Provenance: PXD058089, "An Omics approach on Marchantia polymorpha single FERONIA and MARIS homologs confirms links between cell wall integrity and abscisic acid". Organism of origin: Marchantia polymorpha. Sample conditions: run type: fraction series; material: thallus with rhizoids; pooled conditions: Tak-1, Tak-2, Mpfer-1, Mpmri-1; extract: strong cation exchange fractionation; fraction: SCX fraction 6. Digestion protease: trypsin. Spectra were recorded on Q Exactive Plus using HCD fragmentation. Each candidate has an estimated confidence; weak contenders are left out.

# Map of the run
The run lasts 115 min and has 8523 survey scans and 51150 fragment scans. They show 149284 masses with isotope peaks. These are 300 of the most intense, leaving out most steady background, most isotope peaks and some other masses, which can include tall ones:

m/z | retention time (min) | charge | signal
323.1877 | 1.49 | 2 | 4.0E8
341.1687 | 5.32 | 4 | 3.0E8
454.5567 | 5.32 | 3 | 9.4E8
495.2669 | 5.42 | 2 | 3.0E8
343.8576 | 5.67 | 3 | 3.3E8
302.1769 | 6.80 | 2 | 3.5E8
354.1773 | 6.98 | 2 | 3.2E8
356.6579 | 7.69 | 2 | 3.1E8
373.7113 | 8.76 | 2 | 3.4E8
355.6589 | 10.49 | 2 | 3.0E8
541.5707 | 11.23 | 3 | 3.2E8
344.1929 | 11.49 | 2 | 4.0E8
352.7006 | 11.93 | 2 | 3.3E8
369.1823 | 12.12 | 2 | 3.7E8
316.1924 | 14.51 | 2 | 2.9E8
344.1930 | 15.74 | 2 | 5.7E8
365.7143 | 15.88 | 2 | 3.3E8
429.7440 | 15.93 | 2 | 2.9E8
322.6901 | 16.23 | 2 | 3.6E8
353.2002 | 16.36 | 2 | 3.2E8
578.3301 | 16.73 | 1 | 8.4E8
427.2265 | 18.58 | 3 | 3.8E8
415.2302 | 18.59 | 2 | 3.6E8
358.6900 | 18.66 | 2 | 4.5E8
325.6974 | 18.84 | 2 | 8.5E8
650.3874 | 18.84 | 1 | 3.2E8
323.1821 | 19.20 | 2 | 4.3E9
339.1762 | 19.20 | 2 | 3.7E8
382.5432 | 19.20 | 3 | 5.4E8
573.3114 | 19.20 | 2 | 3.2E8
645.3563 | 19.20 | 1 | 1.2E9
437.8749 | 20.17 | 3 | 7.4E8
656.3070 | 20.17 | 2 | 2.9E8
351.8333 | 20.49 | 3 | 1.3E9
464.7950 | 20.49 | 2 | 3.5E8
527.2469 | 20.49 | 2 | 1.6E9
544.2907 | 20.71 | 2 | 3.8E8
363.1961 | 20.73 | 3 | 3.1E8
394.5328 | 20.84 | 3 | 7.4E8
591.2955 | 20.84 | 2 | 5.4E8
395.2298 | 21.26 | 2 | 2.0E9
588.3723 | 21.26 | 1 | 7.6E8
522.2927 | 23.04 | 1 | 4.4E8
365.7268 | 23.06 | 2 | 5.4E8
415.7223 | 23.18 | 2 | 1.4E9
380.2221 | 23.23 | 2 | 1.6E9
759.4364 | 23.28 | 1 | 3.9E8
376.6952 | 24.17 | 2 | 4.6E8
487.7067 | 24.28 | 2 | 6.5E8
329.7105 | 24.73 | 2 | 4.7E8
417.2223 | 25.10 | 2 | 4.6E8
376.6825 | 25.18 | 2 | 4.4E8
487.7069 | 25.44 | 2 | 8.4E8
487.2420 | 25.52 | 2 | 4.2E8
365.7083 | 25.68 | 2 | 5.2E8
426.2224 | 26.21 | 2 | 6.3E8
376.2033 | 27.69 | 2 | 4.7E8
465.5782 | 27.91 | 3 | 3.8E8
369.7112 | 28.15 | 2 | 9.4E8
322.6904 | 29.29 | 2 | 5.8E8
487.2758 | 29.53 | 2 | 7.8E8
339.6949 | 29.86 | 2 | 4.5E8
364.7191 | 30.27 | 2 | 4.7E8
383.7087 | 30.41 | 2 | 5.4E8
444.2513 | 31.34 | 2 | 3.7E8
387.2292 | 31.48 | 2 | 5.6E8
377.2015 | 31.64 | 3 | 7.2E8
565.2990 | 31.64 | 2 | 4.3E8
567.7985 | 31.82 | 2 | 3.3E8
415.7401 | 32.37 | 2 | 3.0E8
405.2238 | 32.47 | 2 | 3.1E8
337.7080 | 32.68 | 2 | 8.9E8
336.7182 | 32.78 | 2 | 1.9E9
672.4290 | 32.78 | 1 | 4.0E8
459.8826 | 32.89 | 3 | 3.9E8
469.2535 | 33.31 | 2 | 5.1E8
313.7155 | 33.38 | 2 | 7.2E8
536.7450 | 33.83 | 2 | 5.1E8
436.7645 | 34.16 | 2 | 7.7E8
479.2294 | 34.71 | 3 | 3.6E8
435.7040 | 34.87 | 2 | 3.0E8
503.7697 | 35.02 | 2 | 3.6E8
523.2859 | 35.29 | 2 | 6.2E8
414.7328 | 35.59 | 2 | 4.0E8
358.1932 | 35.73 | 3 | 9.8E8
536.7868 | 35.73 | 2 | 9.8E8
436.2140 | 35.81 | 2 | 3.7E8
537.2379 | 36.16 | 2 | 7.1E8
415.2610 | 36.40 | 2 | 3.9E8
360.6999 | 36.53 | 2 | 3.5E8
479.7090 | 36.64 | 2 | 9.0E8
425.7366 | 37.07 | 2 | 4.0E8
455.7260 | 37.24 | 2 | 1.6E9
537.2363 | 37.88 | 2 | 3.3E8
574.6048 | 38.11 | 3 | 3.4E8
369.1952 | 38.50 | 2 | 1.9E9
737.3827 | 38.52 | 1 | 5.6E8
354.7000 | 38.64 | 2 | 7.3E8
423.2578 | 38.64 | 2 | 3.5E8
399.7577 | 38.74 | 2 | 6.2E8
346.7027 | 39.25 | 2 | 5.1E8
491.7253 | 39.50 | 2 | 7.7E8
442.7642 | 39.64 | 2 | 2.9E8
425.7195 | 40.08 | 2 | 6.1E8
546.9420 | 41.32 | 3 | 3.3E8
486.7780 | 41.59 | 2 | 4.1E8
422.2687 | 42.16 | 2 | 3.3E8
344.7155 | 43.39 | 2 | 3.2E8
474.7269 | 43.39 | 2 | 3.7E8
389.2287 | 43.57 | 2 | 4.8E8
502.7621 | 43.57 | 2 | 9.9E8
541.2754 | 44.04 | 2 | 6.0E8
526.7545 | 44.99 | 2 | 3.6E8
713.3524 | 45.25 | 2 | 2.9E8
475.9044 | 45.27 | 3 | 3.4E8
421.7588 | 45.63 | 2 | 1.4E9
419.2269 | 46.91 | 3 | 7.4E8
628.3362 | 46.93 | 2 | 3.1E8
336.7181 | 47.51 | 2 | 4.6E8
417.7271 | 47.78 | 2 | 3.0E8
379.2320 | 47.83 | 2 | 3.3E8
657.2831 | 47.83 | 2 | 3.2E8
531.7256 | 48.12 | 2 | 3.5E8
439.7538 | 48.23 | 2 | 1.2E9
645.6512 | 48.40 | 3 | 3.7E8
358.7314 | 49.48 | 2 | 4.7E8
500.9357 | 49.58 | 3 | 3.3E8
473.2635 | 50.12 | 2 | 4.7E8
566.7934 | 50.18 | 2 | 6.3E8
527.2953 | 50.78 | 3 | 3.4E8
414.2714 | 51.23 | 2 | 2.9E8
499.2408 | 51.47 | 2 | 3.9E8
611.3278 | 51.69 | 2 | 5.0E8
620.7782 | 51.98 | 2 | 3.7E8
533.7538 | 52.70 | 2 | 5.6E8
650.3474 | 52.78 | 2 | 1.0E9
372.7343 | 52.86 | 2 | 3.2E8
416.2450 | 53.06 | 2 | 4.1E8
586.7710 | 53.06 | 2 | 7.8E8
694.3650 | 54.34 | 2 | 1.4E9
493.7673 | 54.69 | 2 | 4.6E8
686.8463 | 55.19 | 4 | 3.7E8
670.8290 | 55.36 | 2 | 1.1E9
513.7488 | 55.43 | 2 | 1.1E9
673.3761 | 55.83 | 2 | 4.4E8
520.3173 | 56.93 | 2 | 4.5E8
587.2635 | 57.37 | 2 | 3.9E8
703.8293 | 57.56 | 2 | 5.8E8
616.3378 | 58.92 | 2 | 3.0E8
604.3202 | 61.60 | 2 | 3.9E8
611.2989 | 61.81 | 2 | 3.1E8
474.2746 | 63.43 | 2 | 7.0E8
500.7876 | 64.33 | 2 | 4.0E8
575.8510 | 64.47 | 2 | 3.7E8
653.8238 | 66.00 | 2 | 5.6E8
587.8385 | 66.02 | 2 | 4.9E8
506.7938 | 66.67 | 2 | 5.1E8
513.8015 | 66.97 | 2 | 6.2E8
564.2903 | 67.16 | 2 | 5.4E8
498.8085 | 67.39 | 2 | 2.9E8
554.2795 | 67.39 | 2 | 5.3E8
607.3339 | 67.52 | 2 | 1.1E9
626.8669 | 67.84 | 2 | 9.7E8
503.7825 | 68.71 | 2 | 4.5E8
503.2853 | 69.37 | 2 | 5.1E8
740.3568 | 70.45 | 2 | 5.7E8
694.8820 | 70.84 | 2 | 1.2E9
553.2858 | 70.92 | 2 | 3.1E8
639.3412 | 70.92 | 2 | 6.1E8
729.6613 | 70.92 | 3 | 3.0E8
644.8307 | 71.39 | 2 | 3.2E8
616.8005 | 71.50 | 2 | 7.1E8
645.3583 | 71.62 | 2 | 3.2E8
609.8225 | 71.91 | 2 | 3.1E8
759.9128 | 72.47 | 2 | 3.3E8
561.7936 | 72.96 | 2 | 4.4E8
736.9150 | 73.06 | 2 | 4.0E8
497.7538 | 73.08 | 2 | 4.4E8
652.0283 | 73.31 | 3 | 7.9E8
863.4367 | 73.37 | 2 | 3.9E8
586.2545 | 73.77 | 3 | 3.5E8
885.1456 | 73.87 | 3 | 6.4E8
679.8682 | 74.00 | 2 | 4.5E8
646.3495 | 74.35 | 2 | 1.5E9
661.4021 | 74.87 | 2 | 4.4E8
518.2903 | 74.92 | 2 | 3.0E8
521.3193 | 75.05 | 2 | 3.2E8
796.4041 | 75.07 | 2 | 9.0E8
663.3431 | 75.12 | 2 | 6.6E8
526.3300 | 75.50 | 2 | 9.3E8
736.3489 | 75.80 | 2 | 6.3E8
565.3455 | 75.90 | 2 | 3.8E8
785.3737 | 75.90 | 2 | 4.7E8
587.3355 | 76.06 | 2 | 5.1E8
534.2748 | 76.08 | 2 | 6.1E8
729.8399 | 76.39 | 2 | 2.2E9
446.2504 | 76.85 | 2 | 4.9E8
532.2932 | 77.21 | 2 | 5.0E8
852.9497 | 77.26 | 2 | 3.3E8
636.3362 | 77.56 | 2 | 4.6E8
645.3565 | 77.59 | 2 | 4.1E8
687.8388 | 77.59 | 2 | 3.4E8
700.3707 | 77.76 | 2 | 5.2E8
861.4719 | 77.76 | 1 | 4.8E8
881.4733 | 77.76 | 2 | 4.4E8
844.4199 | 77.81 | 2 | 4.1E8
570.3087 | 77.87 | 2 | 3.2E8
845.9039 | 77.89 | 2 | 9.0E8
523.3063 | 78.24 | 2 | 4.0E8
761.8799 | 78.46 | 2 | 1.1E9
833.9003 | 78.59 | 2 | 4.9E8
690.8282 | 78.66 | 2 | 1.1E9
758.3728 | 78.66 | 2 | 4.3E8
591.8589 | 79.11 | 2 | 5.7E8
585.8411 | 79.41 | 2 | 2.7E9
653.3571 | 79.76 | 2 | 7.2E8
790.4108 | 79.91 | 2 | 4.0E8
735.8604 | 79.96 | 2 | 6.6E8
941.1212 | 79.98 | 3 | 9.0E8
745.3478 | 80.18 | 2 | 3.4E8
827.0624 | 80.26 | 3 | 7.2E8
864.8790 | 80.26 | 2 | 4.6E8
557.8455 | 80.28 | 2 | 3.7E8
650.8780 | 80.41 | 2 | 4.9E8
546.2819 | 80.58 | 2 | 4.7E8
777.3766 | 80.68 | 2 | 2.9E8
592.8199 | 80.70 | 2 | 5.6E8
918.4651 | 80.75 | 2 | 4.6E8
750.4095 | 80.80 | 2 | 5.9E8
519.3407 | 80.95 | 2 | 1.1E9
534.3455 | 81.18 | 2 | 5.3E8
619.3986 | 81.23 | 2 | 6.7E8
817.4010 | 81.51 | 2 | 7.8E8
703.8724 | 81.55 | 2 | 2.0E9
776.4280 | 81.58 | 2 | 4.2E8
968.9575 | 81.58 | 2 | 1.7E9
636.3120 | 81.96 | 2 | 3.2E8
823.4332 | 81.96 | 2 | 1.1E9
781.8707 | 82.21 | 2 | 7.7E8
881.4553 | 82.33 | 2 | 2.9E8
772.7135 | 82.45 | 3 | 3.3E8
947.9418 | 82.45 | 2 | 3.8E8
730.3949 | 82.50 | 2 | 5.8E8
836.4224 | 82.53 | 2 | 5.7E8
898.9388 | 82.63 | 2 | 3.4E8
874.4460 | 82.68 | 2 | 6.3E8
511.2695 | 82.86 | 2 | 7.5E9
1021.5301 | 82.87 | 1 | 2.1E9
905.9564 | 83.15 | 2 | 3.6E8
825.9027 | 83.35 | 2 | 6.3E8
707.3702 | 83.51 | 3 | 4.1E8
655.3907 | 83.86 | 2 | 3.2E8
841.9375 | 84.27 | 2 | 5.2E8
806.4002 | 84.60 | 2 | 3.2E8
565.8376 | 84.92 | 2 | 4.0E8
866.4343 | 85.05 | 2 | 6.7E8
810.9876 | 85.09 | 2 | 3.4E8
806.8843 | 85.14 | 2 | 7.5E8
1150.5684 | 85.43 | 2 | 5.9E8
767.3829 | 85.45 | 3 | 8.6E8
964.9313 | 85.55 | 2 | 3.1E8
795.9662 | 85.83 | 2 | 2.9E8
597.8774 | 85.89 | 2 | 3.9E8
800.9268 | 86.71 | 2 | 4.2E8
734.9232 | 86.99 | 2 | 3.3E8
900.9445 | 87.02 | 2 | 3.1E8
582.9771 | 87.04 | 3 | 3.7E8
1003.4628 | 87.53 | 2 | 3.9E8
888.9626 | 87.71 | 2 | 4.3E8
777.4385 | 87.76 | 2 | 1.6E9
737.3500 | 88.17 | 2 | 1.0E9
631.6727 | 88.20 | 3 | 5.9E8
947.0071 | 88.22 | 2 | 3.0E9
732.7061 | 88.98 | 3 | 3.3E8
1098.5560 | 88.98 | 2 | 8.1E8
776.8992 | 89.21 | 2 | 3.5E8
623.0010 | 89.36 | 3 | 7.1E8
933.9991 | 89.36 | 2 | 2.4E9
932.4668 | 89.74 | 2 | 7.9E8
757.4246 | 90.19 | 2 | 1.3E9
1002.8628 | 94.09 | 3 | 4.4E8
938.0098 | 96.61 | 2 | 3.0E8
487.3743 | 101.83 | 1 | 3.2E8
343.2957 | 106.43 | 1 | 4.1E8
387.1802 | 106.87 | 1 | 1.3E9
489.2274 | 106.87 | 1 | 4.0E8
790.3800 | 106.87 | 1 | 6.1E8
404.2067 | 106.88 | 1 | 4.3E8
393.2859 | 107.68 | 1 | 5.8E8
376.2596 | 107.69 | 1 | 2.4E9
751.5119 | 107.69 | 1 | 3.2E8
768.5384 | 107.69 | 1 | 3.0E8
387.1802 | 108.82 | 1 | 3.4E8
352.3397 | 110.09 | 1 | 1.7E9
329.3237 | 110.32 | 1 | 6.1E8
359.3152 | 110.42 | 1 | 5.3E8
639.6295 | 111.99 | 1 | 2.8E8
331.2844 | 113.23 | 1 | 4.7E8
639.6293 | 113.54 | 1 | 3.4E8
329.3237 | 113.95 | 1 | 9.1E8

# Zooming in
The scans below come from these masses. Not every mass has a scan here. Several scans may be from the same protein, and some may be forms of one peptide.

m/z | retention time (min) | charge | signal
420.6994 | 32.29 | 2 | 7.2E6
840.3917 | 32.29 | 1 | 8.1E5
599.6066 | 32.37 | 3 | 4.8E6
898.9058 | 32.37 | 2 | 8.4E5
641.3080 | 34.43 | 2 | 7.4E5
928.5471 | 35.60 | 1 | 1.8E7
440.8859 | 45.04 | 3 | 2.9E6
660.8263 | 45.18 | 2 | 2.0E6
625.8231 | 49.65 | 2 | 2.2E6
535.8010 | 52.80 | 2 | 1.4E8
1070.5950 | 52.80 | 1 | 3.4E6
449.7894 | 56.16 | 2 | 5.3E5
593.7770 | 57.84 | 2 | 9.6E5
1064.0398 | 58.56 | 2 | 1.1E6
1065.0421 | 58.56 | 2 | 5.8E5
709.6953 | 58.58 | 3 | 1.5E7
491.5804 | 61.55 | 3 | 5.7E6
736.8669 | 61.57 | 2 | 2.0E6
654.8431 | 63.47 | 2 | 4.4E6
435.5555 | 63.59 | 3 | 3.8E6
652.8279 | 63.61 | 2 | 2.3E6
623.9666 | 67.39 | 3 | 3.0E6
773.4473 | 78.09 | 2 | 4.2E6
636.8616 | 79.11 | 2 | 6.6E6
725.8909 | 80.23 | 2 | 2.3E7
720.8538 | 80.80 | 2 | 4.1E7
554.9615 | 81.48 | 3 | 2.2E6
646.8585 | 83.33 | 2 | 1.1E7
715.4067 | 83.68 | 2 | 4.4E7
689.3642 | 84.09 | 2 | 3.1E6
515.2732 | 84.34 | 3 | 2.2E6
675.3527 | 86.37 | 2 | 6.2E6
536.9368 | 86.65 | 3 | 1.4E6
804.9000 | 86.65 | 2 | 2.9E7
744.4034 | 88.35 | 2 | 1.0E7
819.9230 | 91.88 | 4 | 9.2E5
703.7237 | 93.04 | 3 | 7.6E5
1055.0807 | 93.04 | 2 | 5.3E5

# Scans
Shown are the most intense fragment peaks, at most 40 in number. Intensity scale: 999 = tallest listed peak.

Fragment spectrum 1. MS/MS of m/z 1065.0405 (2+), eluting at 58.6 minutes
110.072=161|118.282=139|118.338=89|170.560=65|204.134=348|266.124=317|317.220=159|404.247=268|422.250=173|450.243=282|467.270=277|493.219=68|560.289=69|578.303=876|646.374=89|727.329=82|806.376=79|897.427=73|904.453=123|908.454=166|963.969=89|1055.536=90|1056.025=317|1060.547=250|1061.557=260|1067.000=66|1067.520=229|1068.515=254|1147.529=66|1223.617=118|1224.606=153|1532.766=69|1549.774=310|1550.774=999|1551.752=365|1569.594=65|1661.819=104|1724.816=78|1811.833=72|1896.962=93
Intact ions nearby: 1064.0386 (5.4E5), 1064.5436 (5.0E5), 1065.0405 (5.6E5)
Candidate: LAQHQPTQYPTSEELSIGK isolated at M+2
Chance of being right: 80%
Other possibilities: LAQHQPTQ(deam)YPTSEELSIGK isolated at M+1, 10%
Source protein: GTP-binding protein SAR1A (AXG93_3932s1170, A0A176VJ02)
Explained peaks (top candidate): 204.134 y2; 317.220 y3; 404.247 y4; 646.374 y6; 1060.547 y10; 1223.617 y11; 1549.774 y14; 450.243 b4; 578.303 b5; 904.453 b8; 1067.520 b9; 1532.766 y14-NH3; 560.289 b5-H2O; 897.427 b16-NH3++; 422.250 a4; 1055.536 precursor-NH3++; 266.124 internal QH; 110.072 H immonium; 1061.557 y10 M+1; 1068.515 b9 M+1; 1550.774 y14 M+1

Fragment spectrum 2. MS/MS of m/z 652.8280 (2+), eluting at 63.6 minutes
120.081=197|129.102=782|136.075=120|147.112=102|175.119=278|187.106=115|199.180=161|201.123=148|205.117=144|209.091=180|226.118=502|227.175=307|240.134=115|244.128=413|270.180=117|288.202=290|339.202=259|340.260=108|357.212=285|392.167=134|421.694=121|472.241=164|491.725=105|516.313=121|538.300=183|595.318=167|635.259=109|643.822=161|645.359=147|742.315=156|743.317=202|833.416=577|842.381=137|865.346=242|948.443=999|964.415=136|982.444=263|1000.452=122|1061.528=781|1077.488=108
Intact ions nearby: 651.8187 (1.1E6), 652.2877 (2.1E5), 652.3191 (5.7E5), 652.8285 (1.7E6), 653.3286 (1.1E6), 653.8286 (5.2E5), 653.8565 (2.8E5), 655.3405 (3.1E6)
Candidate: DKLDGMEVELR
Chance of being right: 99%
Other possibilities: none found
Source protein: GOLD domain-containing protein (AXG93_1923s1340, A0A176VCE0)
Explained peaks: 175.119 y1; 288.202 y2; 516.313 y4; 645.359 y5; 833.416 y7; 948.443 y8; 1061.528 y9; 595.318 y10++; 244.128 b2; 357.212 b3; 472.241 b4; 226.118 b2-H2O; 339.202 b3-H2O; 643.822 precursor-H2O++

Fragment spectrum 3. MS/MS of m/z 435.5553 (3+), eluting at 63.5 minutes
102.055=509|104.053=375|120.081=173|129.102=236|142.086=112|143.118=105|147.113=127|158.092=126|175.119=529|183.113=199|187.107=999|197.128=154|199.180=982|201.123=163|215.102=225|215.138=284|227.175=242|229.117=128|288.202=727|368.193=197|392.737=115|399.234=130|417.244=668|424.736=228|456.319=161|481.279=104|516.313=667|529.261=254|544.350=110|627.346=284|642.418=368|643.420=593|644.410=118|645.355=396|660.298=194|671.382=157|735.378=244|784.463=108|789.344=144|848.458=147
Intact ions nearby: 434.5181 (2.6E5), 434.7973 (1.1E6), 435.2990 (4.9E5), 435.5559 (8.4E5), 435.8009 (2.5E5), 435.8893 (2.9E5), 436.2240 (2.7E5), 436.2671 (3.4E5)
Same neutral mass as scan 2, in a different charge state and at about the same time. Recurring here: that scan's y1, y2, y4 and y5.
Candidate: DKLDGMEVELR
Chance of being right: 98%
Other possibilities: none found
Source protein: GOLD domain-containing protein (AXG93_1923s1340, A0A176VCE0)
Explained peaks: 175.119 y1; 288.202 y2; 417.244 y3; 516.313 y4; 645.355 y5; 529.261 b5; 660.298 b6; 789.344 b7; 158.092 y1-NH3; 399.234 y3-H2O; 627.346 y5-H2O; 102.055 E immonium; 104.053 M immonium

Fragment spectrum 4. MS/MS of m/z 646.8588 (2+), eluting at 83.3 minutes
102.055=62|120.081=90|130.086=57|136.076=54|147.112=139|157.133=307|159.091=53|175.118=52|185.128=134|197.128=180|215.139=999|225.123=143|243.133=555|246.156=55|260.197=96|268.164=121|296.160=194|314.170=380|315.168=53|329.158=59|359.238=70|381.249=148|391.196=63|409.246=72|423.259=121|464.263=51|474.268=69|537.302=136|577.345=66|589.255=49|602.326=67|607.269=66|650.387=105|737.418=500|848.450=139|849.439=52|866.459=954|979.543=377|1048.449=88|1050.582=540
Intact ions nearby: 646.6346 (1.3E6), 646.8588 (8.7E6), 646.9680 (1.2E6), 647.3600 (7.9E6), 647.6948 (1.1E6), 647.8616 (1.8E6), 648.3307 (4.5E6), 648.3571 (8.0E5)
Candidate: ELAIESLNYLK
Chance of being right: 99%
Other possibilities: none found
Source protein: SET domain-containing protein (AXG93_1487s1290, A0A176WPW3)
Explained peaks: 147.112 y1; 260.197 y2; 423.259 y3; 537.302 y4; 650.387 y5; 737.418 y6; 866.459 y7; 979.543 y8; 1050.582 y9; 243.133 b2; 314.170 b3; 130.086 y1-NH3; 848.450 y7-H2O; 849.439 y7-NH3; 225.123 b2-H2O; 296.160 b3-H2O; 409.246 b4-H2O; 102.055 a1; 215.139 a2; 157.133 internal LA-CO; 185.128 internal LA; 315.168 internal SLN; 391.196 internal LNY; 136.076 Y immonium

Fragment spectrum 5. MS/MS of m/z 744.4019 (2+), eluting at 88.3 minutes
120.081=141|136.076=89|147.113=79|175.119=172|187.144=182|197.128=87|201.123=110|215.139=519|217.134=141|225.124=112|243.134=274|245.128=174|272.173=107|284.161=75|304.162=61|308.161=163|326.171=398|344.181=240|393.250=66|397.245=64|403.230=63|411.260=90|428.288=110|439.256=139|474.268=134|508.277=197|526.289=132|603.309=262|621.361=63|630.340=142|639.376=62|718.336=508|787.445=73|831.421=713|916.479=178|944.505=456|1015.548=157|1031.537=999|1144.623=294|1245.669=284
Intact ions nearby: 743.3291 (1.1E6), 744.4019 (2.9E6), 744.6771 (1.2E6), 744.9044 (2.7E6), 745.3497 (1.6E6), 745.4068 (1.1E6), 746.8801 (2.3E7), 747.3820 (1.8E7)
Candidate: ELTLSLIDEAVER
Chance of being right: 99%
Other possibilities: none found
Source protein: Maf-like protein (Mp_7g12230, A0AAF6BYP5)
Explained peaks: 175.119 y1; 304.162 y2; 403.230 y3; 474.268 y4; 603.309 y5; 718.336 y6; 831.421 y7; 944.505 y8; 1031.537 y9; 1144.623 y10; 1245.669 y11; 243.134 b2; 344.181 b3; 225.124 b2-H2O; 326.171 b3-H2O; 439.256 b4-H2O; 526.289 b5-H2O; 639.376 b6-H2O; 215.139 a2; 201.123 internal LS

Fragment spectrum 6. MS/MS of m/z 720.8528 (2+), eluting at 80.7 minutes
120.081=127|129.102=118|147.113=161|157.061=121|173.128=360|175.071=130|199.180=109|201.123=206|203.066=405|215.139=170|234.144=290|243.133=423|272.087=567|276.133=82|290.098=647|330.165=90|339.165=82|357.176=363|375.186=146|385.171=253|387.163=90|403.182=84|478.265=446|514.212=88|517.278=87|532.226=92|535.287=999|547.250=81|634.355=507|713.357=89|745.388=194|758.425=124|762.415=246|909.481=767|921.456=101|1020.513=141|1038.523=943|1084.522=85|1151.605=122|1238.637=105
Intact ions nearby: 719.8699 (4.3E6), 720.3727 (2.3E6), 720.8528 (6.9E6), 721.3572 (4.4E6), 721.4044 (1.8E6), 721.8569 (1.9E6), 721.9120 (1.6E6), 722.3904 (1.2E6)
Candidate: SDSIEFQVGPFSK
Chance of being right: 99%
Other possibilities: none found
Source protein: Lipid-binding serum glycoprotein N-terminal domain-containing protein (AXG93_2374s1220, A0A176WK58)
Explained peaks: 147.113 y1; 234.144 y2; 478.265 y4; 535.287 y5; 634.355 y6; 762.415 y7; 909.481 y8; 1038.523 y9; 1151.605 y10; 1238.637 y11; 203.066 b2; 290.098 b3; 403.182 b4; 532.226 b5; 129.102 y1-H2O; 517.278 y5-H2O; 745.388 y7-NH3; 1020.513 y9-H2O; 272.087 b3-H2O; 385.171 b4-H2O; 514.212 b5-H2O; 175.071 a2; 375.186 a4; 173.128 internal SI-CO; 201.123 internal SI; 215.139 internal IE-CO; 243.133 internal IE; 276.133 internal FQ; 330.165 internal SIE; 120.081 F immonium

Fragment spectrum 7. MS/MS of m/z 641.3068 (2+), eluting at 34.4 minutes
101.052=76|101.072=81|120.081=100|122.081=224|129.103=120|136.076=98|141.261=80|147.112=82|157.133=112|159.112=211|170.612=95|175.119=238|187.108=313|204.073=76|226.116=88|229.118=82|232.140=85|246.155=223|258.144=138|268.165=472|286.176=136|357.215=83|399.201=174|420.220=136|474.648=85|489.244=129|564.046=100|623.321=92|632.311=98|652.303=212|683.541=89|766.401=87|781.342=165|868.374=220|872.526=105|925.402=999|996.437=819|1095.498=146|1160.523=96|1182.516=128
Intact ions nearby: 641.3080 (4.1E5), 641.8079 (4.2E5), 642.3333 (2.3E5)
Candidate: VSVAGSEYEQGR
Chance of being right: 99%
Other possibilities: none found
Source protein: HTH OST-type domain-containing protein (AXG93_961s1250, A0A176VRC5)
Explained peaks: 175.119 y1; 232.140 y2; 489.244 y4; 652.303 y5; 781.342 y6; 868.374 y7; 925.402 y8; 996.437 y9; 1095.498 y10; 1182.516 y11; 187.108 b2; 286.176 b3; 357.215 b4; 268.165 b3-H2O; 159.112 a2; 632.311 precursor-H2O++; 258.144 internal SVA; 101.072 Q immonium; 136.076 Y immonium

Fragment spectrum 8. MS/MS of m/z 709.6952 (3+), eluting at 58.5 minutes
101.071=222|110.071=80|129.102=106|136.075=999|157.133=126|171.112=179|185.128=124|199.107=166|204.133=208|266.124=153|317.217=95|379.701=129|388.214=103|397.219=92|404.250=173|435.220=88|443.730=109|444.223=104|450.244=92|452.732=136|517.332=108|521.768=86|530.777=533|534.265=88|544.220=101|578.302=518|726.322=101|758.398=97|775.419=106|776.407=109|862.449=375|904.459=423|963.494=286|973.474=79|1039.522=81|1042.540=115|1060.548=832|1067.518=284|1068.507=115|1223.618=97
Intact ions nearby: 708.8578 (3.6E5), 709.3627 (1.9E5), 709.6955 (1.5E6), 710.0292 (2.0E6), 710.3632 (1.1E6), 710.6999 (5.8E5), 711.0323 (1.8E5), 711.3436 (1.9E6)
Candidate: LAQHQPTQYPTSEELSIGK
Chance of being right: 99%
Other possibilities: none found
Source protein: GTP-binding protein SAR1A (AXG93_3932s1170, A0A176VJ02)
Explained peaks: 204.133 y2; 317.217 y3; 404.250 y4; 517.332 y5; 775.419 y7; 388.214 y7++; 862.449 y8; 963.494 y9; 1060.548 y10; 530.777 y10++; 1223.618 y11; 185.128 b2; 450.244 b4; 578.302 b5; 776.407 b7; 904.459 b8; 452.732 b8++; 1067.518 b9; 534.265 b9++; 129.102 y1-H2O; 1042.540 y10-H2O; 521.768 y10-H2O++; 758.398 b7-H2O; 379.701 b7-H2O++; 443.730 b8-H2O++; 444.223 b8-NH3++; 157.133 a2; 1039.522 a9; 171.112 internal IG; 199.107 internal PT; 266.124 internal QH; 544.220 internal PTSEE; 101.071 Q immonium; 110.071 H immonium; 136.075 Y immonium

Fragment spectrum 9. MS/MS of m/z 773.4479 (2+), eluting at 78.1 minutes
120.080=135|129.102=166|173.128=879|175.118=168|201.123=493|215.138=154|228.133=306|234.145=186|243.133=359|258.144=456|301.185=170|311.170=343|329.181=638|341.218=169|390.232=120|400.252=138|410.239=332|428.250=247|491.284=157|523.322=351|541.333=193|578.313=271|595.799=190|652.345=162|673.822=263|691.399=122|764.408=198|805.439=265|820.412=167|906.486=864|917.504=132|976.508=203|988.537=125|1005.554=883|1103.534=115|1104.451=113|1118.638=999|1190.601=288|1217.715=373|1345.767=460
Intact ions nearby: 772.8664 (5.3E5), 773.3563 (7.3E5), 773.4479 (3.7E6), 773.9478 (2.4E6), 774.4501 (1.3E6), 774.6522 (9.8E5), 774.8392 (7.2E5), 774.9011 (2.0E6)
Candidate: TVGAVLVTNLSTGVSK
Chance of being right: 99%
Other possibilities: none found
Source protein: Maf-like protein (Mp_7g12230, A0AAF6BYP5)
Explained peaks: 234.145 y2; 390.232 y4; 491.284 y5; 578.313 y6; 691.399 y7; 805.439 y8; 906.486 y9; 1005.554 y10; 1118.638 y11; 1217.715 y12; 1345.767 y14; 201.123 b2; 258.144 b3; 329.181 b4; 428.250 b5; 541.333 b6; 129.102 y1-H2O; 988.537 y10-NH3; 311.170 b4-H2O; 410.239 b5-H2O; 523.322 b6-H2O; 173.128 a2; 301.185 a4; 400.252 a5; 228.133 internal NL; 341.218 internal GAVL

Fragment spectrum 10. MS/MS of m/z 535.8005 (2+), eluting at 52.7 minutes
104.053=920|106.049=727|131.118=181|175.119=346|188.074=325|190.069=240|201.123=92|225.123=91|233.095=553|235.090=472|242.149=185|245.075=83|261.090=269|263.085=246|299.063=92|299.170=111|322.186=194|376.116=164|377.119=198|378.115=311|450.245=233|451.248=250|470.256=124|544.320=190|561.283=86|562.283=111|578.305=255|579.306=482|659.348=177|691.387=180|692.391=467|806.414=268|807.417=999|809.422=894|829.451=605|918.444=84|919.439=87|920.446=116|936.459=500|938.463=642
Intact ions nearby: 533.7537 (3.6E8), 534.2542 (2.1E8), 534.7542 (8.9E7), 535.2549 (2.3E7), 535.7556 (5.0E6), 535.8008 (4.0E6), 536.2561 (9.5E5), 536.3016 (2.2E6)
Candidate: IQGLDGIQAR
Chance of being right: 90%
Other possibilities: none found
Source protein: Lipid-binding serum glycoprotein N-terminal domain-containing protein (AXG93_2374s1220, A0A176WK58)
Explained peaks: 175.119 y1; 544.320 y5; 659.348 y6; 829.451 y8; 242.149 b2; 299.170 b3; 470.256 y9-H2O++; 225.123 b2-NH3

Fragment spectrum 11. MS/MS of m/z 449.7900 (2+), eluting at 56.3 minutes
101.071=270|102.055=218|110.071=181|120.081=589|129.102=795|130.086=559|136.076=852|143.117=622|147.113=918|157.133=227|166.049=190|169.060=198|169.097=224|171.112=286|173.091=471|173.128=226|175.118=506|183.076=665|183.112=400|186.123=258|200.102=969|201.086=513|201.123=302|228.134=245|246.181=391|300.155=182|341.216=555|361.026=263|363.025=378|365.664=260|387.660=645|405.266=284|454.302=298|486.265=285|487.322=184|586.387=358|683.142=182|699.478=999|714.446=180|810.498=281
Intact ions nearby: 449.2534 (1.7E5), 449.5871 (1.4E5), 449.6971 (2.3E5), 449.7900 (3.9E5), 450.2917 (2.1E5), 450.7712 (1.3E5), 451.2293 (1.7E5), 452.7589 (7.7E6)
Candidate: AQLVQLVK
Chance of being right: 90%
Other possibilities: none found
Source protein: Uncharacterized protein (AXG93_1923s1550, A0A176VCG4)
Explained peaks: 147.113 y1; 246.181 y2; 487.322 y4; 586.387 y5; 699.478 y6; 200.102 b2; 129.102 y1-H2O; 130.086 y1-NH3; 810.498 y7-NH3; 183.076 b2-NH3; 341.216 internal QLV; 454.302 internal LVQL; 101.071 Q immonium

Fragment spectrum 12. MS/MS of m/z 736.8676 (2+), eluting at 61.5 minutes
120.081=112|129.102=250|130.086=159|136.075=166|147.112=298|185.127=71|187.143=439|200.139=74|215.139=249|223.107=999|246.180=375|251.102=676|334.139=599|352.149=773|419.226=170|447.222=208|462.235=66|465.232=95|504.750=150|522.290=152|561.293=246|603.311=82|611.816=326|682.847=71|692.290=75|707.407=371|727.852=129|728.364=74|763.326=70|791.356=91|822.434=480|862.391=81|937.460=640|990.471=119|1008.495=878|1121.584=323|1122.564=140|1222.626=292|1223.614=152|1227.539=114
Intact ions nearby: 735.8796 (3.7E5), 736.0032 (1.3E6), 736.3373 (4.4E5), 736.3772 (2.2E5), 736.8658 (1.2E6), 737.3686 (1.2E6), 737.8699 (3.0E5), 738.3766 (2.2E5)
Candidate: SYTLADN(deam)GKFEVK
Chance of being right: 99%
Other possibilities: none found
Source protein: Lipid-binding serum glycoprotein N-terminal domain-containing protein (AXG93_2374s1220, A0A176WK58)
Explained peaks: 147.112 y1; 246.180 y2; 522.290 y4; 707.407 y6; 822.434 y7; 937.460 y8; 1008.495 y9; 504.750 y9++; 1121.584 y10; 561.293 y10++; 1222.626 y11; 611.816 y11++; 251.102 b2; 352.149 b3; 465.232 b4; 1227.539 b11; 129.102 y1-H2O; 130.086 y1-NH3; 334.139 b3-H2O; 447.222 b4-H2O; 223.107 a2; 727.852 precursor-H2O++; 185.127 internal LA; 187.143 internal TL-CO; 215.139 internal TL; 462.235 internal GKFE; 120.081 F immonium; 136.075 Y immonium

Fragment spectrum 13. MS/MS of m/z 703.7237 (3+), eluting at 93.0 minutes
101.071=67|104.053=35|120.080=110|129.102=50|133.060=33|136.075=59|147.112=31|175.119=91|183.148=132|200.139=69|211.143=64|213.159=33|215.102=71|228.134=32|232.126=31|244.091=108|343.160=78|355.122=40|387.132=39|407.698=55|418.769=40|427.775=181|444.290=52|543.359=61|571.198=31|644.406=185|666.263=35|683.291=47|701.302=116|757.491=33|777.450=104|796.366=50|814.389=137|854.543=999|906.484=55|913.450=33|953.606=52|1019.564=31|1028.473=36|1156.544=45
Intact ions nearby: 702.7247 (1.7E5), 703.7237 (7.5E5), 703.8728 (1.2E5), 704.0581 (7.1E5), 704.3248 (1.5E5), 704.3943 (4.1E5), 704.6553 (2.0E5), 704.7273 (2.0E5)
Candidate: QGDAESLIVDQVPITVGLVR
Chance of being right: 99%
Other possibilities: none found
Source protein: HTH OST-type domain-containing protein (AXG93_961s1250, A0A176VRC5)
Explained peaks: 175.119 y1; 444.290 y4; 543.359 y5; 644.406 y6; 757.491 y7; 854.543 y8; 427.775 y8++; 953.606 y9; 701.302 b7; 814.389 b8; 913.450 b9; 1028.473 b10; 1156.544 b11; 418.769 y8-H2O++; 355.122 b4-NH3; 571.198 b6-NH3; 683.291 b7-H2O; 101.071 a1; 183.148 internal PI-CO; 200.139 internal QV-CO; 211.143 internal PI; 213.159 internal IV; 215.102 internal VD; 228.134 internal QV; 244.091 internal DQ; 343.160 internal VDQ

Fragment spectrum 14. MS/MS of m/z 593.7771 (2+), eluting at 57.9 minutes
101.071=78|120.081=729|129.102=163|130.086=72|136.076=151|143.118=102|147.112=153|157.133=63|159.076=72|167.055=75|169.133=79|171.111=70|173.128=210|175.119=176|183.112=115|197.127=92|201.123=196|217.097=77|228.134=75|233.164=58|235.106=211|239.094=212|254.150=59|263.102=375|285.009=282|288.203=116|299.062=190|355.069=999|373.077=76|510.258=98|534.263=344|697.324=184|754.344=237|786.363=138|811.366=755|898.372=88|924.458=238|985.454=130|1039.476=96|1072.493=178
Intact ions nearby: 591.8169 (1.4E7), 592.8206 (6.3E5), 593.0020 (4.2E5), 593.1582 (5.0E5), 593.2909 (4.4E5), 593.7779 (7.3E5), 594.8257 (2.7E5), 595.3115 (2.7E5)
Candidate: FDLGGYGSSQR
Chance of being right: 99%
Other possibilities: none found
Source protein: Senescence regulator (AXG93_2269s1060, A0A176VLC8)
Explained peaks: 175.119 y1; 534.263 y5; 697.324 y6; 754.344 y7; 811.366 y8; 924.458 y9; 1039.476 y10; 263.102 b2; 235.106 a2; 143.118 internal LG-CO; 171.111 internal LG; 228.134 internal LGG; 101.071 Q immonium; 120.081 F immonium; 136.076 Y immonium

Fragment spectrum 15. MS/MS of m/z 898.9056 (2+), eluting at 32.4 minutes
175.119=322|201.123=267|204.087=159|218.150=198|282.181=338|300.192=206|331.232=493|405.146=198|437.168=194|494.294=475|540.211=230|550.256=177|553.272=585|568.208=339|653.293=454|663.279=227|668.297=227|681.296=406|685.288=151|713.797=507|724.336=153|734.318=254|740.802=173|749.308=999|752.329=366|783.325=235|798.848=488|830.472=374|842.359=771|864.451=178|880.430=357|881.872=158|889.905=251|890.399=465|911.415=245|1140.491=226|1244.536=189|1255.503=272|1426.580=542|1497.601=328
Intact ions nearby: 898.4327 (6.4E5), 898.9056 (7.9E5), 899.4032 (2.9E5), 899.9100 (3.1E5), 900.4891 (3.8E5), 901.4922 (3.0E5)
Candidate: ISVAGNDNDKDDGSYAR
Chance of being right: 99%
Other possibilities: none found
Source protein: HTH OST-type domain-containing protein (AXG93_961s1250, A0A176VRC5)
Explained peaks: 175.119 y1; 553.272 y5; 668.297 y6; 783.325 y7; 911.415 y8; 1140.491 y10; 1255.503 y11; 685.288 y12++; 1426.580 y13; 713.797 y13++; 1497.601 y14; 749.308 y14++; 798.848 y15++; 842.359 y16++; 201.123 b2; 300.192 b3; 1244.536 b12; 740.802 y14-NH3++; 282.181 b3-H2O; 889.905 precursor-H2O++; 890.399 precursor-NH3++

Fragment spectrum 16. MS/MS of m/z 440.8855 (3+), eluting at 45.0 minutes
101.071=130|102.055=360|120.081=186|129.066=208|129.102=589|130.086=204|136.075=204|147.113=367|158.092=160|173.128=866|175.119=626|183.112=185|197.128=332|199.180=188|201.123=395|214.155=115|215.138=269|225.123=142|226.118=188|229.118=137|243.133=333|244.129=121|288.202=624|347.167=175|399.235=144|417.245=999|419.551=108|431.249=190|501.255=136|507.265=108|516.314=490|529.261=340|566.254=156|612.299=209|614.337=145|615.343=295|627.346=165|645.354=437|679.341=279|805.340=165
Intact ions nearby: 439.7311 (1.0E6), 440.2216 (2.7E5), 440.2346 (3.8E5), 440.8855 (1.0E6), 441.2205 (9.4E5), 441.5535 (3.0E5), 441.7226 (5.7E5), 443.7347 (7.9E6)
Compared with scan 3, this peptide measures about 15.99 Da heavier. Recurring here: that scan's b5, y1, y2, y3, y4 and y5. Moved by the same mass: that scan's b7 to 805.340.
Candidate: DKLDGM(ox)EVELR
Chance of being right: 98%
Other possibilities: none found
Source protein: GOLD domain-containing protein (AXG93_1923s1340, A0A176VCE0)
Explained peaks: 175.119 y1; 288.202 y2; 417.245 y3; 516.314 y4; 645.354 y5; 244.129 b2; 529.261 b5; 805.340 b7; 158.092 y1-NH3; 399.235 y3-H2O; 627.346 y5-H2O; 226.118 b2-H2O; 612.299 b6-CH4SO; 419.551 precursor-CH4SO+++; 102.055 E immonium

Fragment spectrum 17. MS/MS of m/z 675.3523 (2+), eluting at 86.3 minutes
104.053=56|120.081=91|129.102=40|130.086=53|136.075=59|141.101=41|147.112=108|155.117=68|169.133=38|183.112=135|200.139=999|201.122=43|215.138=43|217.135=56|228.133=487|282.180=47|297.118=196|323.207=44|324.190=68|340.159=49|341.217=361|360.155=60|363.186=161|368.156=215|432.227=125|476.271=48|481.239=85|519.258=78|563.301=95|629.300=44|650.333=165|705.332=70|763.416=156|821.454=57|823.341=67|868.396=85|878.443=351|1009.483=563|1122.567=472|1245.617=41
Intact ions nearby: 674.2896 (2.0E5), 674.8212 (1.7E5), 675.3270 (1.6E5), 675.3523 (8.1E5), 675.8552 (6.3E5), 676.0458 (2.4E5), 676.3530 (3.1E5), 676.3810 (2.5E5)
Candidate: NLLMDLSSISEK
Chance of being right: 99%
Other possibilities: none found
Source protein: Small ribosomal subunit protein uS15c (rps15, A0A2Z6DTA7)
Explained peaks: 147.112 y1; 363.186 y3; 476.271 y4; 563.301 y5; 650.333 y6; 763.416 y7; 878.443 y8; 1009.483 y9; 1122.567 y10; 228.133 b2; 341.217 b3; 129.102 y1-H2O; 130.086 y1-NH3; 323.207 b3-H2O; 324.190 b3-NH3; 200.139 a2; 183.112 internal LS-H2O; 201.122 internal LS; 360.155 internal LMD; 104.053 M immonium

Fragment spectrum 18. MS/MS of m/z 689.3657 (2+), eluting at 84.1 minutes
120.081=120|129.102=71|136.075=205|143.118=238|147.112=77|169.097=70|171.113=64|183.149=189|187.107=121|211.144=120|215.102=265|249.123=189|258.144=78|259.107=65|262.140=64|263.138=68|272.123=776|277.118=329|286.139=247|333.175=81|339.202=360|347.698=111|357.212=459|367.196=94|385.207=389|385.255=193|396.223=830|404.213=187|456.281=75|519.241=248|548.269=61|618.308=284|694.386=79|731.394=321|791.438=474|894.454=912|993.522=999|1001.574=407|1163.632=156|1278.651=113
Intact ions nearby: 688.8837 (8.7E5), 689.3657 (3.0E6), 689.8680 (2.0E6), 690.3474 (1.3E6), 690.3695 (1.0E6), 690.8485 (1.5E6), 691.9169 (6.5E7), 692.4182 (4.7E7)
Candidate: VDGIVYLVDAADK
Chance of being right: 99%
Other possibilities: none found
Source protein: GTP-binding protein SAR1A (AXG93_3932s1170, A0A176VJ02)
Explained peaks: 147.112 y1; 262.140 y2; 333.175 y3; 404.213 y4; 519.241 y5; 618.308 y6; 731.394 y7; 894.454 y8; 993.522 y9; 1163.632 y11; 1278.651 y12; 215.102 b2; 272.123 b3; 385.207 b4; 129.102 y1-H2O; 367.196 b4-H2O; 187.107 a2; 357.212 a4; 143.118 internal GI-CO; 171.113 internal GI; 263.138 internal VY; 286.139 internal DGI; 136.075 Y immonium

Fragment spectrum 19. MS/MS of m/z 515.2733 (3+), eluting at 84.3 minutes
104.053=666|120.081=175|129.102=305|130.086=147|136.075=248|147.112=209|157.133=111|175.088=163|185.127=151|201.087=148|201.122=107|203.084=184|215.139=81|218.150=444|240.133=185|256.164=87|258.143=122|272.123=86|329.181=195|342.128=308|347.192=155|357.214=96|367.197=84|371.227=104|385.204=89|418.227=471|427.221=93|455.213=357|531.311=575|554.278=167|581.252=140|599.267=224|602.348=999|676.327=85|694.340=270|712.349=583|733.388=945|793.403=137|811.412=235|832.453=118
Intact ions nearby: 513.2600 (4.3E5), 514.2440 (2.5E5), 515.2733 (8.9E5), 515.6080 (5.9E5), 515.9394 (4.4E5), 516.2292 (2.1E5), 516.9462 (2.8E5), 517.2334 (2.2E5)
Candidate: EKPEDLVMALAEAK
Chance of being right: 99%
Other possibilities: none found
Source protein: Maf-like protein (Mp_7g12230, A0AAF6BYP5)
Explained peaks: 147.112 y1; 218.150 y2; 347.192 y3; 418.227 y4; 531.311 y5; 602.348 y6; 733.388 y7; 367.197 y7++; 832.453 y8; 258.143 b2; 599.267 b5; 712.349 b6; 811.412 b7; 129.102 y1-H2O; 130.086 y1-NH3; 201.122 y2-NH3; 329.181 y3-H2O; 240.133 b2-H2O; 581.252 b5-H2O; 694.340 b6-H2O; 793.403 b7-H2O; 157.133 internal AL-CO; 175.088 internal MA-CO; 185.127 internal AL; 201.087 internal AE; 203.084 internal MA; 256.164 internal ALA; 272.123 internal AEA; 342.128 internal PED; 385.204 internal ALAE; 455.213 internal PEDL; 554.278 internal PEDLV; 104.053 M immonium

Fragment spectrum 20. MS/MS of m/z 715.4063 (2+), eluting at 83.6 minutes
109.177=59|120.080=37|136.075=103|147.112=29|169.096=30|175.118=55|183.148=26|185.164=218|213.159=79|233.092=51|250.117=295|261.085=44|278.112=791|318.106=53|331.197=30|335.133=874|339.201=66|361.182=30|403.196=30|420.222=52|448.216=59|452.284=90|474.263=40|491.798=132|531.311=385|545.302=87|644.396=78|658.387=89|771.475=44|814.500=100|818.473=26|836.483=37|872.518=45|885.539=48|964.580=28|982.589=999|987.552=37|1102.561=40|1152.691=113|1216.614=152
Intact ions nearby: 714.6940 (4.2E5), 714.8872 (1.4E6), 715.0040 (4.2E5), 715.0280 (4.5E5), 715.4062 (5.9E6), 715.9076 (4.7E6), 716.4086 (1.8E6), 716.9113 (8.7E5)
Candidate: NYGLPAGLLPSTVK
Chance of being right: 99%
Other possibilities: none found
Source protein: Lipid-binding serum glycoprotein N-terminal domain-containing protein (AXG93_2374s1220, A0A176WK58)
Explained peaks: 147.112 y1; 531.311 y5; 644.396 y6; 814.500 y8; 885.539 y9; 982.589 y10; 491.798 y10++; 1152.691 y12; 658.387 y13++; 278.112 b2; 335.133 b3; 448.216 b4; 964.580 y10-H2O; 261.085 b2-NH3; 318.106 b3-NH3; 250.117 a2; 420.222 a4; 169.096 internal PA; 339.201 internal GLPA; 452.284 internal PAGLL; 136.075 Y immonium

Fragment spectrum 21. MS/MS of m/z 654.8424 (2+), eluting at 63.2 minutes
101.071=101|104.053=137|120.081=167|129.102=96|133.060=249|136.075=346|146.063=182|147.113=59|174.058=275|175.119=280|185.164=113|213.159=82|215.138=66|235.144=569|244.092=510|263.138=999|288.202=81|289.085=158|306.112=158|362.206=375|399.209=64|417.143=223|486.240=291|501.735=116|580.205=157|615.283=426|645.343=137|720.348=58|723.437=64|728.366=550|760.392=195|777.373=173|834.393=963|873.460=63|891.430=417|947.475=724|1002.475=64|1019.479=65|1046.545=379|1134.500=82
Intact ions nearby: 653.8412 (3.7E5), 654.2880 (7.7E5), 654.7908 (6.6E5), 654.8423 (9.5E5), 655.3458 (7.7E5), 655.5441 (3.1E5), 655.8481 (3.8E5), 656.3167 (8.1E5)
Candidate: VYVLGGSSEELR
Chance of being right: 99%
Other possibilities: none found
Source protein: HTH OST-type domain-containing protein (AXG93_961s1250, A0A176VRC5)
Explained peaks: 175.119 y1; 288.202 y2; 720.348 y6; 777.373 y7; 834.393 y8; 947.475 y9; 1046.545 y10; 263.138 b2; 362.206 b3; 235.144 a2; 185.164 internal VL-CO; 213.159 internal VL; 136.075 Y immonium

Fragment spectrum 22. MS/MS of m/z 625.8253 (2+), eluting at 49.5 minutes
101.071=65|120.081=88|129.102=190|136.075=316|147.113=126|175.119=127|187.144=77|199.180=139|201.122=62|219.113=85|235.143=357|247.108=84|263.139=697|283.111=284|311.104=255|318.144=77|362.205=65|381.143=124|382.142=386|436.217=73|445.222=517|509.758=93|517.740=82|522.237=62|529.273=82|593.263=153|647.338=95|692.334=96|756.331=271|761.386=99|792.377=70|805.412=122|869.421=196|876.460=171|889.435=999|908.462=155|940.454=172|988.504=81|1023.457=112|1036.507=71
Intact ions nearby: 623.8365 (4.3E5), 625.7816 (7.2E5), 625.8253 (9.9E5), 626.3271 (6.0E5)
Candidate: VYVPGSSSEGLR
Chance of being right: 90%
Other possibilities: none found
Source protein: HTH OST-type domain-containing protein (AXG93_961s1250, A0A176VRC5)
Explained peaks: 175.119 y1; 792.377 y8; 889.435 y9; 445.222 y9++; 988.504 y10; 263.139 b2; 362.205 b3; 436.217 y9-H2O++; 235.143 a2; 136.075 Y immonium
Likely co-fragmented peptide: M(ox)YALYAAM(ox)ER (2+, m/z 625.78): 311.104 b2; 382.142 b3; 522.237 y4; 756.331 y6; 869.421 y7; 940.454 y8

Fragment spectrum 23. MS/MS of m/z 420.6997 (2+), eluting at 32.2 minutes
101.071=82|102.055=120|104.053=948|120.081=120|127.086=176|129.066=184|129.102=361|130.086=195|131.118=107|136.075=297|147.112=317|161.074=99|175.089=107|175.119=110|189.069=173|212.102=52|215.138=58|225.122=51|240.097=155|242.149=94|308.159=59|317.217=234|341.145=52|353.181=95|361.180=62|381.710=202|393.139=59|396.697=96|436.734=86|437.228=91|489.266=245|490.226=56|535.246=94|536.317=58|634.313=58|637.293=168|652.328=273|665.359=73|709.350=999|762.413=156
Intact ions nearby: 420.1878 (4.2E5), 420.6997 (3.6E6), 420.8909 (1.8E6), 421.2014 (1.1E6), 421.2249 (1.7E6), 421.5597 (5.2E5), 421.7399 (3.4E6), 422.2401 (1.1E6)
Candidate: MGYGDGIK
Chance of being right: 99%
Other possibilities: none found
Source protein: GTP-binding protein SAR1A (AXG93_3932s1170, A0A176VJ02)
Explained peaks: 147.112 y1; 317.217 y3; 489.266 y5; 652.328 y6; 709.350 y7; 189.069 b2; 129.102 y1-H2O; 130.086 y1-NH3; 634.313 y6-H2O; 161.074 a2; 393.139 internal GYGD; 104.053 M immonium; 136.075 Y immonium

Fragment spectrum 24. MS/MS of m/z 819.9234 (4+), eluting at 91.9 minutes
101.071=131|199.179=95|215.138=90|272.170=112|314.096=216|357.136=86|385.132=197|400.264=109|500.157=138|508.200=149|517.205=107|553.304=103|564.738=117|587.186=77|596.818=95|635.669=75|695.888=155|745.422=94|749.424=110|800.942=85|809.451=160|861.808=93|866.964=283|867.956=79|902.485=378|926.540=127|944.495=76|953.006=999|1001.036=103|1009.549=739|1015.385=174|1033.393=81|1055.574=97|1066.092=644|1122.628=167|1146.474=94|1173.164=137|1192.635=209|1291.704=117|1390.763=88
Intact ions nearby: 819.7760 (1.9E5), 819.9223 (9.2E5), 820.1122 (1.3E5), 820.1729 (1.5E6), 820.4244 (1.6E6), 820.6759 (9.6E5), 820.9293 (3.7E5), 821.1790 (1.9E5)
Candidate: ESDADSAQQTLLITADQVVVHEGNILEKPR
Chance of being right: 99%
Other possibilities: none found
Source protein: Maf-like protein (Mp_7g12230, A0AAF6BYP5)
Explained peaks: 272.170 y2; 400.264 y3; 926.540 y8; 1055.574 y9; 1192.635 y10; 596.818 y10++; 1291.704 y11; 1390.763 y12; 695.888 y12++; 745.422 y13++; 809.451 y14++; 866.964 y15++; 902.485 y16++; 953.006 y17++; 635.669 y17+++; 1009.549 y18++; 1066.092 y19++; 1122.628 y20++; 1173.164 y21++; 1033.393 b10; 1146.474 b11; 800.942 y14-NH3++; 944.495 y17-NH3++; 1001.036 y18-NH3++; 314.096 b3-H2O; 385.132 b4-H2O; 500.157 b5-H2O; 587.186 b6-H2O; 1015.385 b10-H2O; 215.138 internal TL; 101.071 Q immonium

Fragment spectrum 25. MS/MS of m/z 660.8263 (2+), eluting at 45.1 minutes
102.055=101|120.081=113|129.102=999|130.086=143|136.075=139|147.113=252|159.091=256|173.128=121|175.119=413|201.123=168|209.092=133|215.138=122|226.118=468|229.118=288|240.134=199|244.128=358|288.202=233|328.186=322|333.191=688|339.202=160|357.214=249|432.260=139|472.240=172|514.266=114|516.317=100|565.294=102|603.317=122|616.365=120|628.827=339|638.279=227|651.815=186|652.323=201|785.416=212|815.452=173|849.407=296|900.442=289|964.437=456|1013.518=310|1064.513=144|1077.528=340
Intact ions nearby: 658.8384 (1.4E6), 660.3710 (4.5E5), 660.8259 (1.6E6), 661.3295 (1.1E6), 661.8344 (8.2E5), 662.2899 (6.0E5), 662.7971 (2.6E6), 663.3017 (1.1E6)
Same neutral mass as scan 16, in a different charge state and at about the same time. Shared peaks include that scan's b2, y1, y2 and y4.
Candidate: DKLDGM(ox)EVELR
Chance of being right: 99%
Other possibilities: none found
Source protein: GOLD domain-containing protein (AXG93_1923s1340, A0A176VCE0)
Explained peaks: 175.119 y1; 288.202 y2; 516.317 y4; 849.407 y7; 964.437 y8; 1077.528 y9; 603.317 y10++; 244.128 b2; 357.214 b3; 472.240 b4; 785.416 y7-CH4SO; 900.442 y8-CH4SO; 226.118 b2-H2O; 339.202 b3-H2O; 628.827 precursor-CH4SO++; 651.815 precursor-H2O++; 652.323 precursor-NH3++; 102.055 E immonium

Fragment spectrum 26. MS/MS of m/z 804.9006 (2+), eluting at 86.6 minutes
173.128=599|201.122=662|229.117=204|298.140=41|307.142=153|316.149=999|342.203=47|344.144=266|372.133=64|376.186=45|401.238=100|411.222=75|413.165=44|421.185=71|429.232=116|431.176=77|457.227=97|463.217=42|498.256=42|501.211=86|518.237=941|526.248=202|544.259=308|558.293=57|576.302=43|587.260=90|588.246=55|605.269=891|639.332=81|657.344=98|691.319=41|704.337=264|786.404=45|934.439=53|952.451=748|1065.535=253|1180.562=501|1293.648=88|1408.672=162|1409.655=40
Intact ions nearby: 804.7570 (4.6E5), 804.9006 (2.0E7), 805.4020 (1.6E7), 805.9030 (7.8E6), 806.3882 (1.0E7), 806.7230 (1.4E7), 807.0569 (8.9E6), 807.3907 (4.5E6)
Candidate: SLDIDLFTVSPNC(cam)K
Chance of being right: 99%
Other possibilities: none found
Source protein: Lipid-binding serum glycoprotein N-terminal domain-containing protein (AXG93_2374s1220, A0A176WK58)
Explained peaks: 307.142 y2; 421.185 y3; 518.237 y4; 605.269 y5; 704.337 y6; 952.451 y8; 1065.535 y9; 1180.562 y10; 1293.648 y11; 1408.672 y12; 201.122 b2; 316.149 b3; 429.232 b4; 544.259 b5; 657.344 b6; 501.211 y4-NH3; 587.260 y5-H2O; 588.246 y5-NH3; 934.439 y8-H2O; 298.140 b3-H2O; 411.222 b4-H2O; 526.248 b5-H2O; 639.332 b6-H2O; 786.404 b7-H2O; 173.128 a2; 401.238 a4; 229.117 internal LD; 342.203 internal LDI; 344.144 internal DID; 372.133 internal PNC(cam); 376.186 internal DLF; 457.227 internal LDID

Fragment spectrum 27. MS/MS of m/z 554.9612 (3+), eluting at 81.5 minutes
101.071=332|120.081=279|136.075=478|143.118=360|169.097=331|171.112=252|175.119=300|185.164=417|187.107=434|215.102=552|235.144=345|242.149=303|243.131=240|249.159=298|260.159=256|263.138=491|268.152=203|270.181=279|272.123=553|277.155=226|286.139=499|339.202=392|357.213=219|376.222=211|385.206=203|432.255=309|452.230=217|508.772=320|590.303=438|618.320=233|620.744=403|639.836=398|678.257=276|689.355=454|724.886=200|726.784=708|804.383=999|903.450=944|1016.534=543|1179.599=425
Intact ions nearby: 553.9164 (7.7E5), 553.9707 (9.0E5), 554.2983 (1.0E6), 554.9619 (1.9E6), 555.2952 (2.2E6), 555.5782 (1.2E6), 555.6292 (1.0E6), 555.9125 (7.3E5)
Against scan 18, the neutral mass is about 285.14 Da heavier. The peaks in common include scan 18's b2, b3 and b4. Shifted by that mass: scan 18's y1 to 432.255 (y3 here), y3 to 618.320 (y5 here), y4 to 689.355 (y6 here), y5 to 804.383 (y7 here), y6 to 903.450 (y8 here).
Candidate: VDGIVYLVDAADKER
Chance of being right: 99%
Other possibilities: none found
Source protein: GTP-binding protein SAR1A (AXG93_3932s1170, A0A176VJ02)
Explained peaks: 175.119 y1; 432.255 y3; 618.320 y5; 689.355 y6; 804.383 y7; 903.450 y8; 452.230 y8++; 1016.534 y9; 508.772 y9++; 1179.599 y10; 590.303 y10++; 639.836 y11++; 724.886 y13++; 215.102 b2; 272.123 b3; 385.206 b4; 187.107 a2; 357.213 a4; 143.118 internal GI-CO; 171.112 internal GI; 235.144 internal VY-CO; 249.159 internal YL-CO; 263.138 internal VY; 270.181 internal GIV; 277.155 internal YL; 286.139 internal DGI; 376.222 internal IVY; 136.075 Y immonium

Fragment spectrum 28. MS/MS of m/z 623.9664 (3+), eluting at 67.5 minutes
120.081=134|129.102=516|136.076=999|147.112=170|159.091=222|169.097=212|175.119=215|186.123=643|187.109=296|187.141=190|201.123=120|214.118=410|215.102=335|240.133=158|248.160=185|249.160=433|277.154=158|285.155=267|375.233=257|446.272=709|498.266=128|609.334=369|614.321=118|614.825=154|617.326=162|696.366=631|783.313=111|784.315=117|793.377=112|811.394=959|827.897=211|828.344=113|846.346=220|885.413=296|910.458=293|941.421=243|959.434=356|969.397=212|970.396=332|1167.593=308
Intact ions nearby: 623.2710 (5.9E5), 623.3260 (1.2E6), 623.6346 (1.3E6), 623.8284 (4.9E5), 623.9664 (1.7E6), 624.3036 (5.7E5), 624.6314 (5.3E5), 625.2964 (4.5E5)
Candidate: VDDDEKGSIVDSYASLR isolated at M+1
Chance of being right: 99%
Other possibilities: none found
Source protein: HTH OST-type domain-containing protein (AXG93_961s1250, A0A176VRC5)
Explained peaks: 175.119 y1; 375.233 y3; 446.272 y4; 609.334 y5; 696.366 y6; 811.394 y7; 910.458 y8; 1167.593 y11; 827.897 y15++; 885.413 y16++; 215.102 b2; 846.346 b8; 959.434 b9; 793.377 y7-H2O; 828.344 b8-H2O; 941.421 b9-H2O; 187.109 a2; 186.123 internal KG; 201.123 internal SI; 136.076 Y immonium

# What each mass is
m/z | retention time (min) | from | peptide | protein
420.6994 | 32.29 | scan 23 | MGYGDGIK | GTP-binding protein SAR1A (A0A176VJ02)
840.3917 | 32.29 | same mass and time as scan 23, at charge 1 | MGYGDGIK | GTP-binding protein SAR1A (A0A176VJ02)
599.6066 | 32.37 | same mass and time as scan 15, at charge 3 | ISVAGNDNDKDDGSYAR | HTH OST-type domain-containing protein (A0A176VRC5)
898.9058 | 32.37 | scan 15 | ISVAGNDNDKDDGSYAR | HTH OST-type domain-containing protein (A0A176VRC5)
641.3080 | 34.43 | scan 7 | VSVAGSEYEQGR | HTH OST-type domain-containing protein (A0A176VRC5)
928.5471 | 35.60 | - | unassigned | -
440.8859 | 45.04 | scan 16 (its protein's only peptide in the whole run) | DKLDGM(ox)EVELR | GOLD domain-containing protein (A0A176VCE0) (rests on one peptide)
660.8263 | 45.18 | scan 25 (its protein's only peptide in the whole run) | DKLDGM(ox)EVELR | GOLD domain-containing protein (A0A176VCE0) (rests on one peptide)
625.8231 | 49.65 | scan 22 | VYVPGSSSEGLR | HTH OST-type domain-containing protein (A0A176VRC5)
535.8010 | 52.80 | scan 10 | IQGLDGIQAR | Lipid-binding serum glycoprotein N-terminal domain-containing protein (A0A176WK58)
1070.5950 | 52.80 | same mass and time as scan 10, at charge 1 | IQGLDGIQAR | Lipid-binding serum glycoprotein N-terminal domain-containing protein (A0A176WK58)
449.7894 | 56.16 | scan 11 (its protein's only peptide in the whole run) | AQLVQLVK | Uncharacterized protein (A0A176VCG4) (rests on one peptide)
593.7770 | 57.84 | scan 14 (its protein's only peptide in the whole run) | FDLGGYGSSQR | Senescence regulator (A0A176VLC8) (rests on one peptide)
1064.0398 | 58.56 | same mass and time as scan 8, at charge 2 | LAQHQPTQYPTSEELSIGK | GTP-binding protein SAR1A (A0A176VJ02)
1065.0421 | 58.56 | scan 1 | LAQHQPTQYPTSEELSIGK isolated at M+2 (uncertain) | GTP-binding protein SAR1A (A0A176VJ02)
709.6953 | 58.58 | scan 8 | LAQHQPTQYPTSEELSIGK | GTP-binding protein SAR1A (A0A176VJ02)
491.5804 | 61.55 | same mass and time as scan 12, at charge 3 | SYTLADN(deam)GKFEVK | Lipid-binding serum glycoprotein N-terminal domain-containing protein (A0A176WK58)
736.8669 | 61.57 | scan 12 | SYTLADN(deam)GKFEVK | Lipid-binding serum glycoprotein N-terminal domain-containing protein (A0A176WK58)
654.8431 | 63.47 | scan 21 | VYVLGGSSEELR | HTH OST-type domain-containing protein (A0A176VRC5)
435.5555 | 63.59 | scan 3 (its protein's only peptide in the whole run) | DKLDGMEVELR | GOLD domain-containing protein (A0A176VCE0) (rests on one peptide)
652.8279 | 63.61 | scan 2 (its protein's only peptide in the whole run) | DKLDGMEVELR | GOLD domain-containing protein (A0A176VCE0) (rests on one peptide)
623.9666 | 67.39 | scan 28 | VDDDEKGSIVDSYASLR isolated at M+1 | HTH OST-type domain-containing protein (A0A176VRC5)
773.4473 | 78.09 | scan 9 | TVGAVLVTNLSTGVSK | Maf-like protein (A0AAF6BYP5)
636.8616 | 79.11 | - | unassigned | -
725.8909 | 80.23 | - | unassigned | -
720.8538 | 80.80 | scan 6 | SDSIEFQVGPFSK | Lipid-binding serum glycoprotein N-terminal domain-containing protein (A0A176WK58)
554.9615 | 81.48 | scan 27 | VDGIVYLVDAADKER | GTP-binding protein SAR1A (A0A176VJ02)
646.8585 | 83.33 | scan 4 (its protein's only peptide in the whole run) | ELAIESLNYLK | SET domain-containing protein (A0A176WPW3) (rests on one peptide)
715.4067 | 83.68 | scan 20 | NYGLPAGLLPSTVK | Lipid-binding serum glycoprotein N-terminal domain-containing protein (A0A176WK58)
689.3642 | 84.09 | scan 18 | VDGIVYLVDAADK | GTP-binding protein SAR1A (A0A176VJ02)
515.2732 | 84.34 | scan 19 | EKPEDLVMALAEAK | Maf-like protein (A0AAF6BYP5)
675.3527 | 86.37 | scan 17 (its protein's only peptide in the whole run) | NLLMDLSSISEK | rps15 (rests on one peptide)
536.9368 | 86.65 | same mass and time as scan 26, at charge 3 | SLDIDLFTVSPNC(cam)K | Lipid-binding serum glycoprotein N-terminal domain-containing protein (A0A176WK58)
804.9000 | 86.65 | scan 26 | SLDIDLFTVSPNC(cam)K | Lipid-binding serum glycoprotein N-terminal domain-containing protein (A0A176WK58)
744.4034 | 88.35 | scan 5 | ELTLSLIDEAVER | Maf-like protein (A0AAF6BYP5)
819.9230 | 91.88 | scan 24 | ESDADSAQQTLLITADQVVVHEGNILEKPR | Maf-like protein (A0AAF6BYP5)
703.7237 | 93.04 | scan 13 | QGDAESLIVDQVPITVGLVR | HTH OST-type domain-containing protein (A0A176VRC5)
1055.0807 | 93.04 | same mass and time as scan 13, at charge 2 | QGDAESLIVDQVPITVGLVR | HTH OST-type domain-containing protein (A0A176VRC5)

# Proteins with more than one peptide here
- Scans 1, 8, 18, 23 and 27: 4 peptides of GTP-binding protein SAR1A (AXG93_3932s1170, A0A176VJ02). These scans cover residues 370-388, 432-446 and 523-530 of its 537 residues.
- Scans 5, 9, 19 and 24: 4 peptides of Maf-like protein (Mp_7g12230, A0AAF6BYP5). These scans cover residues 44-57, 69-98, 117-132 and 193-205 of its 207 residues.
- Scans 6, 10, 12, 20 and 26: 5 peptides of Lipid-binding serum glycoprotein N-terminal domain-containing protein (AXG93_2374s1220, A0A176WK58). These scans cover residues 32-58, 86-95 and 110-136 of its 174 residues.
- Scans 7, 13, 15, 21, 22 and 28: 6 peptides of HTH OST-type domain-containing protein (AXG93_961s1250, A0A176VRC5). These scans cover residues 242-258, 381-397, 509-520, 1131-1150, 1577-1588 and 1595-1606 of its 1874 residues.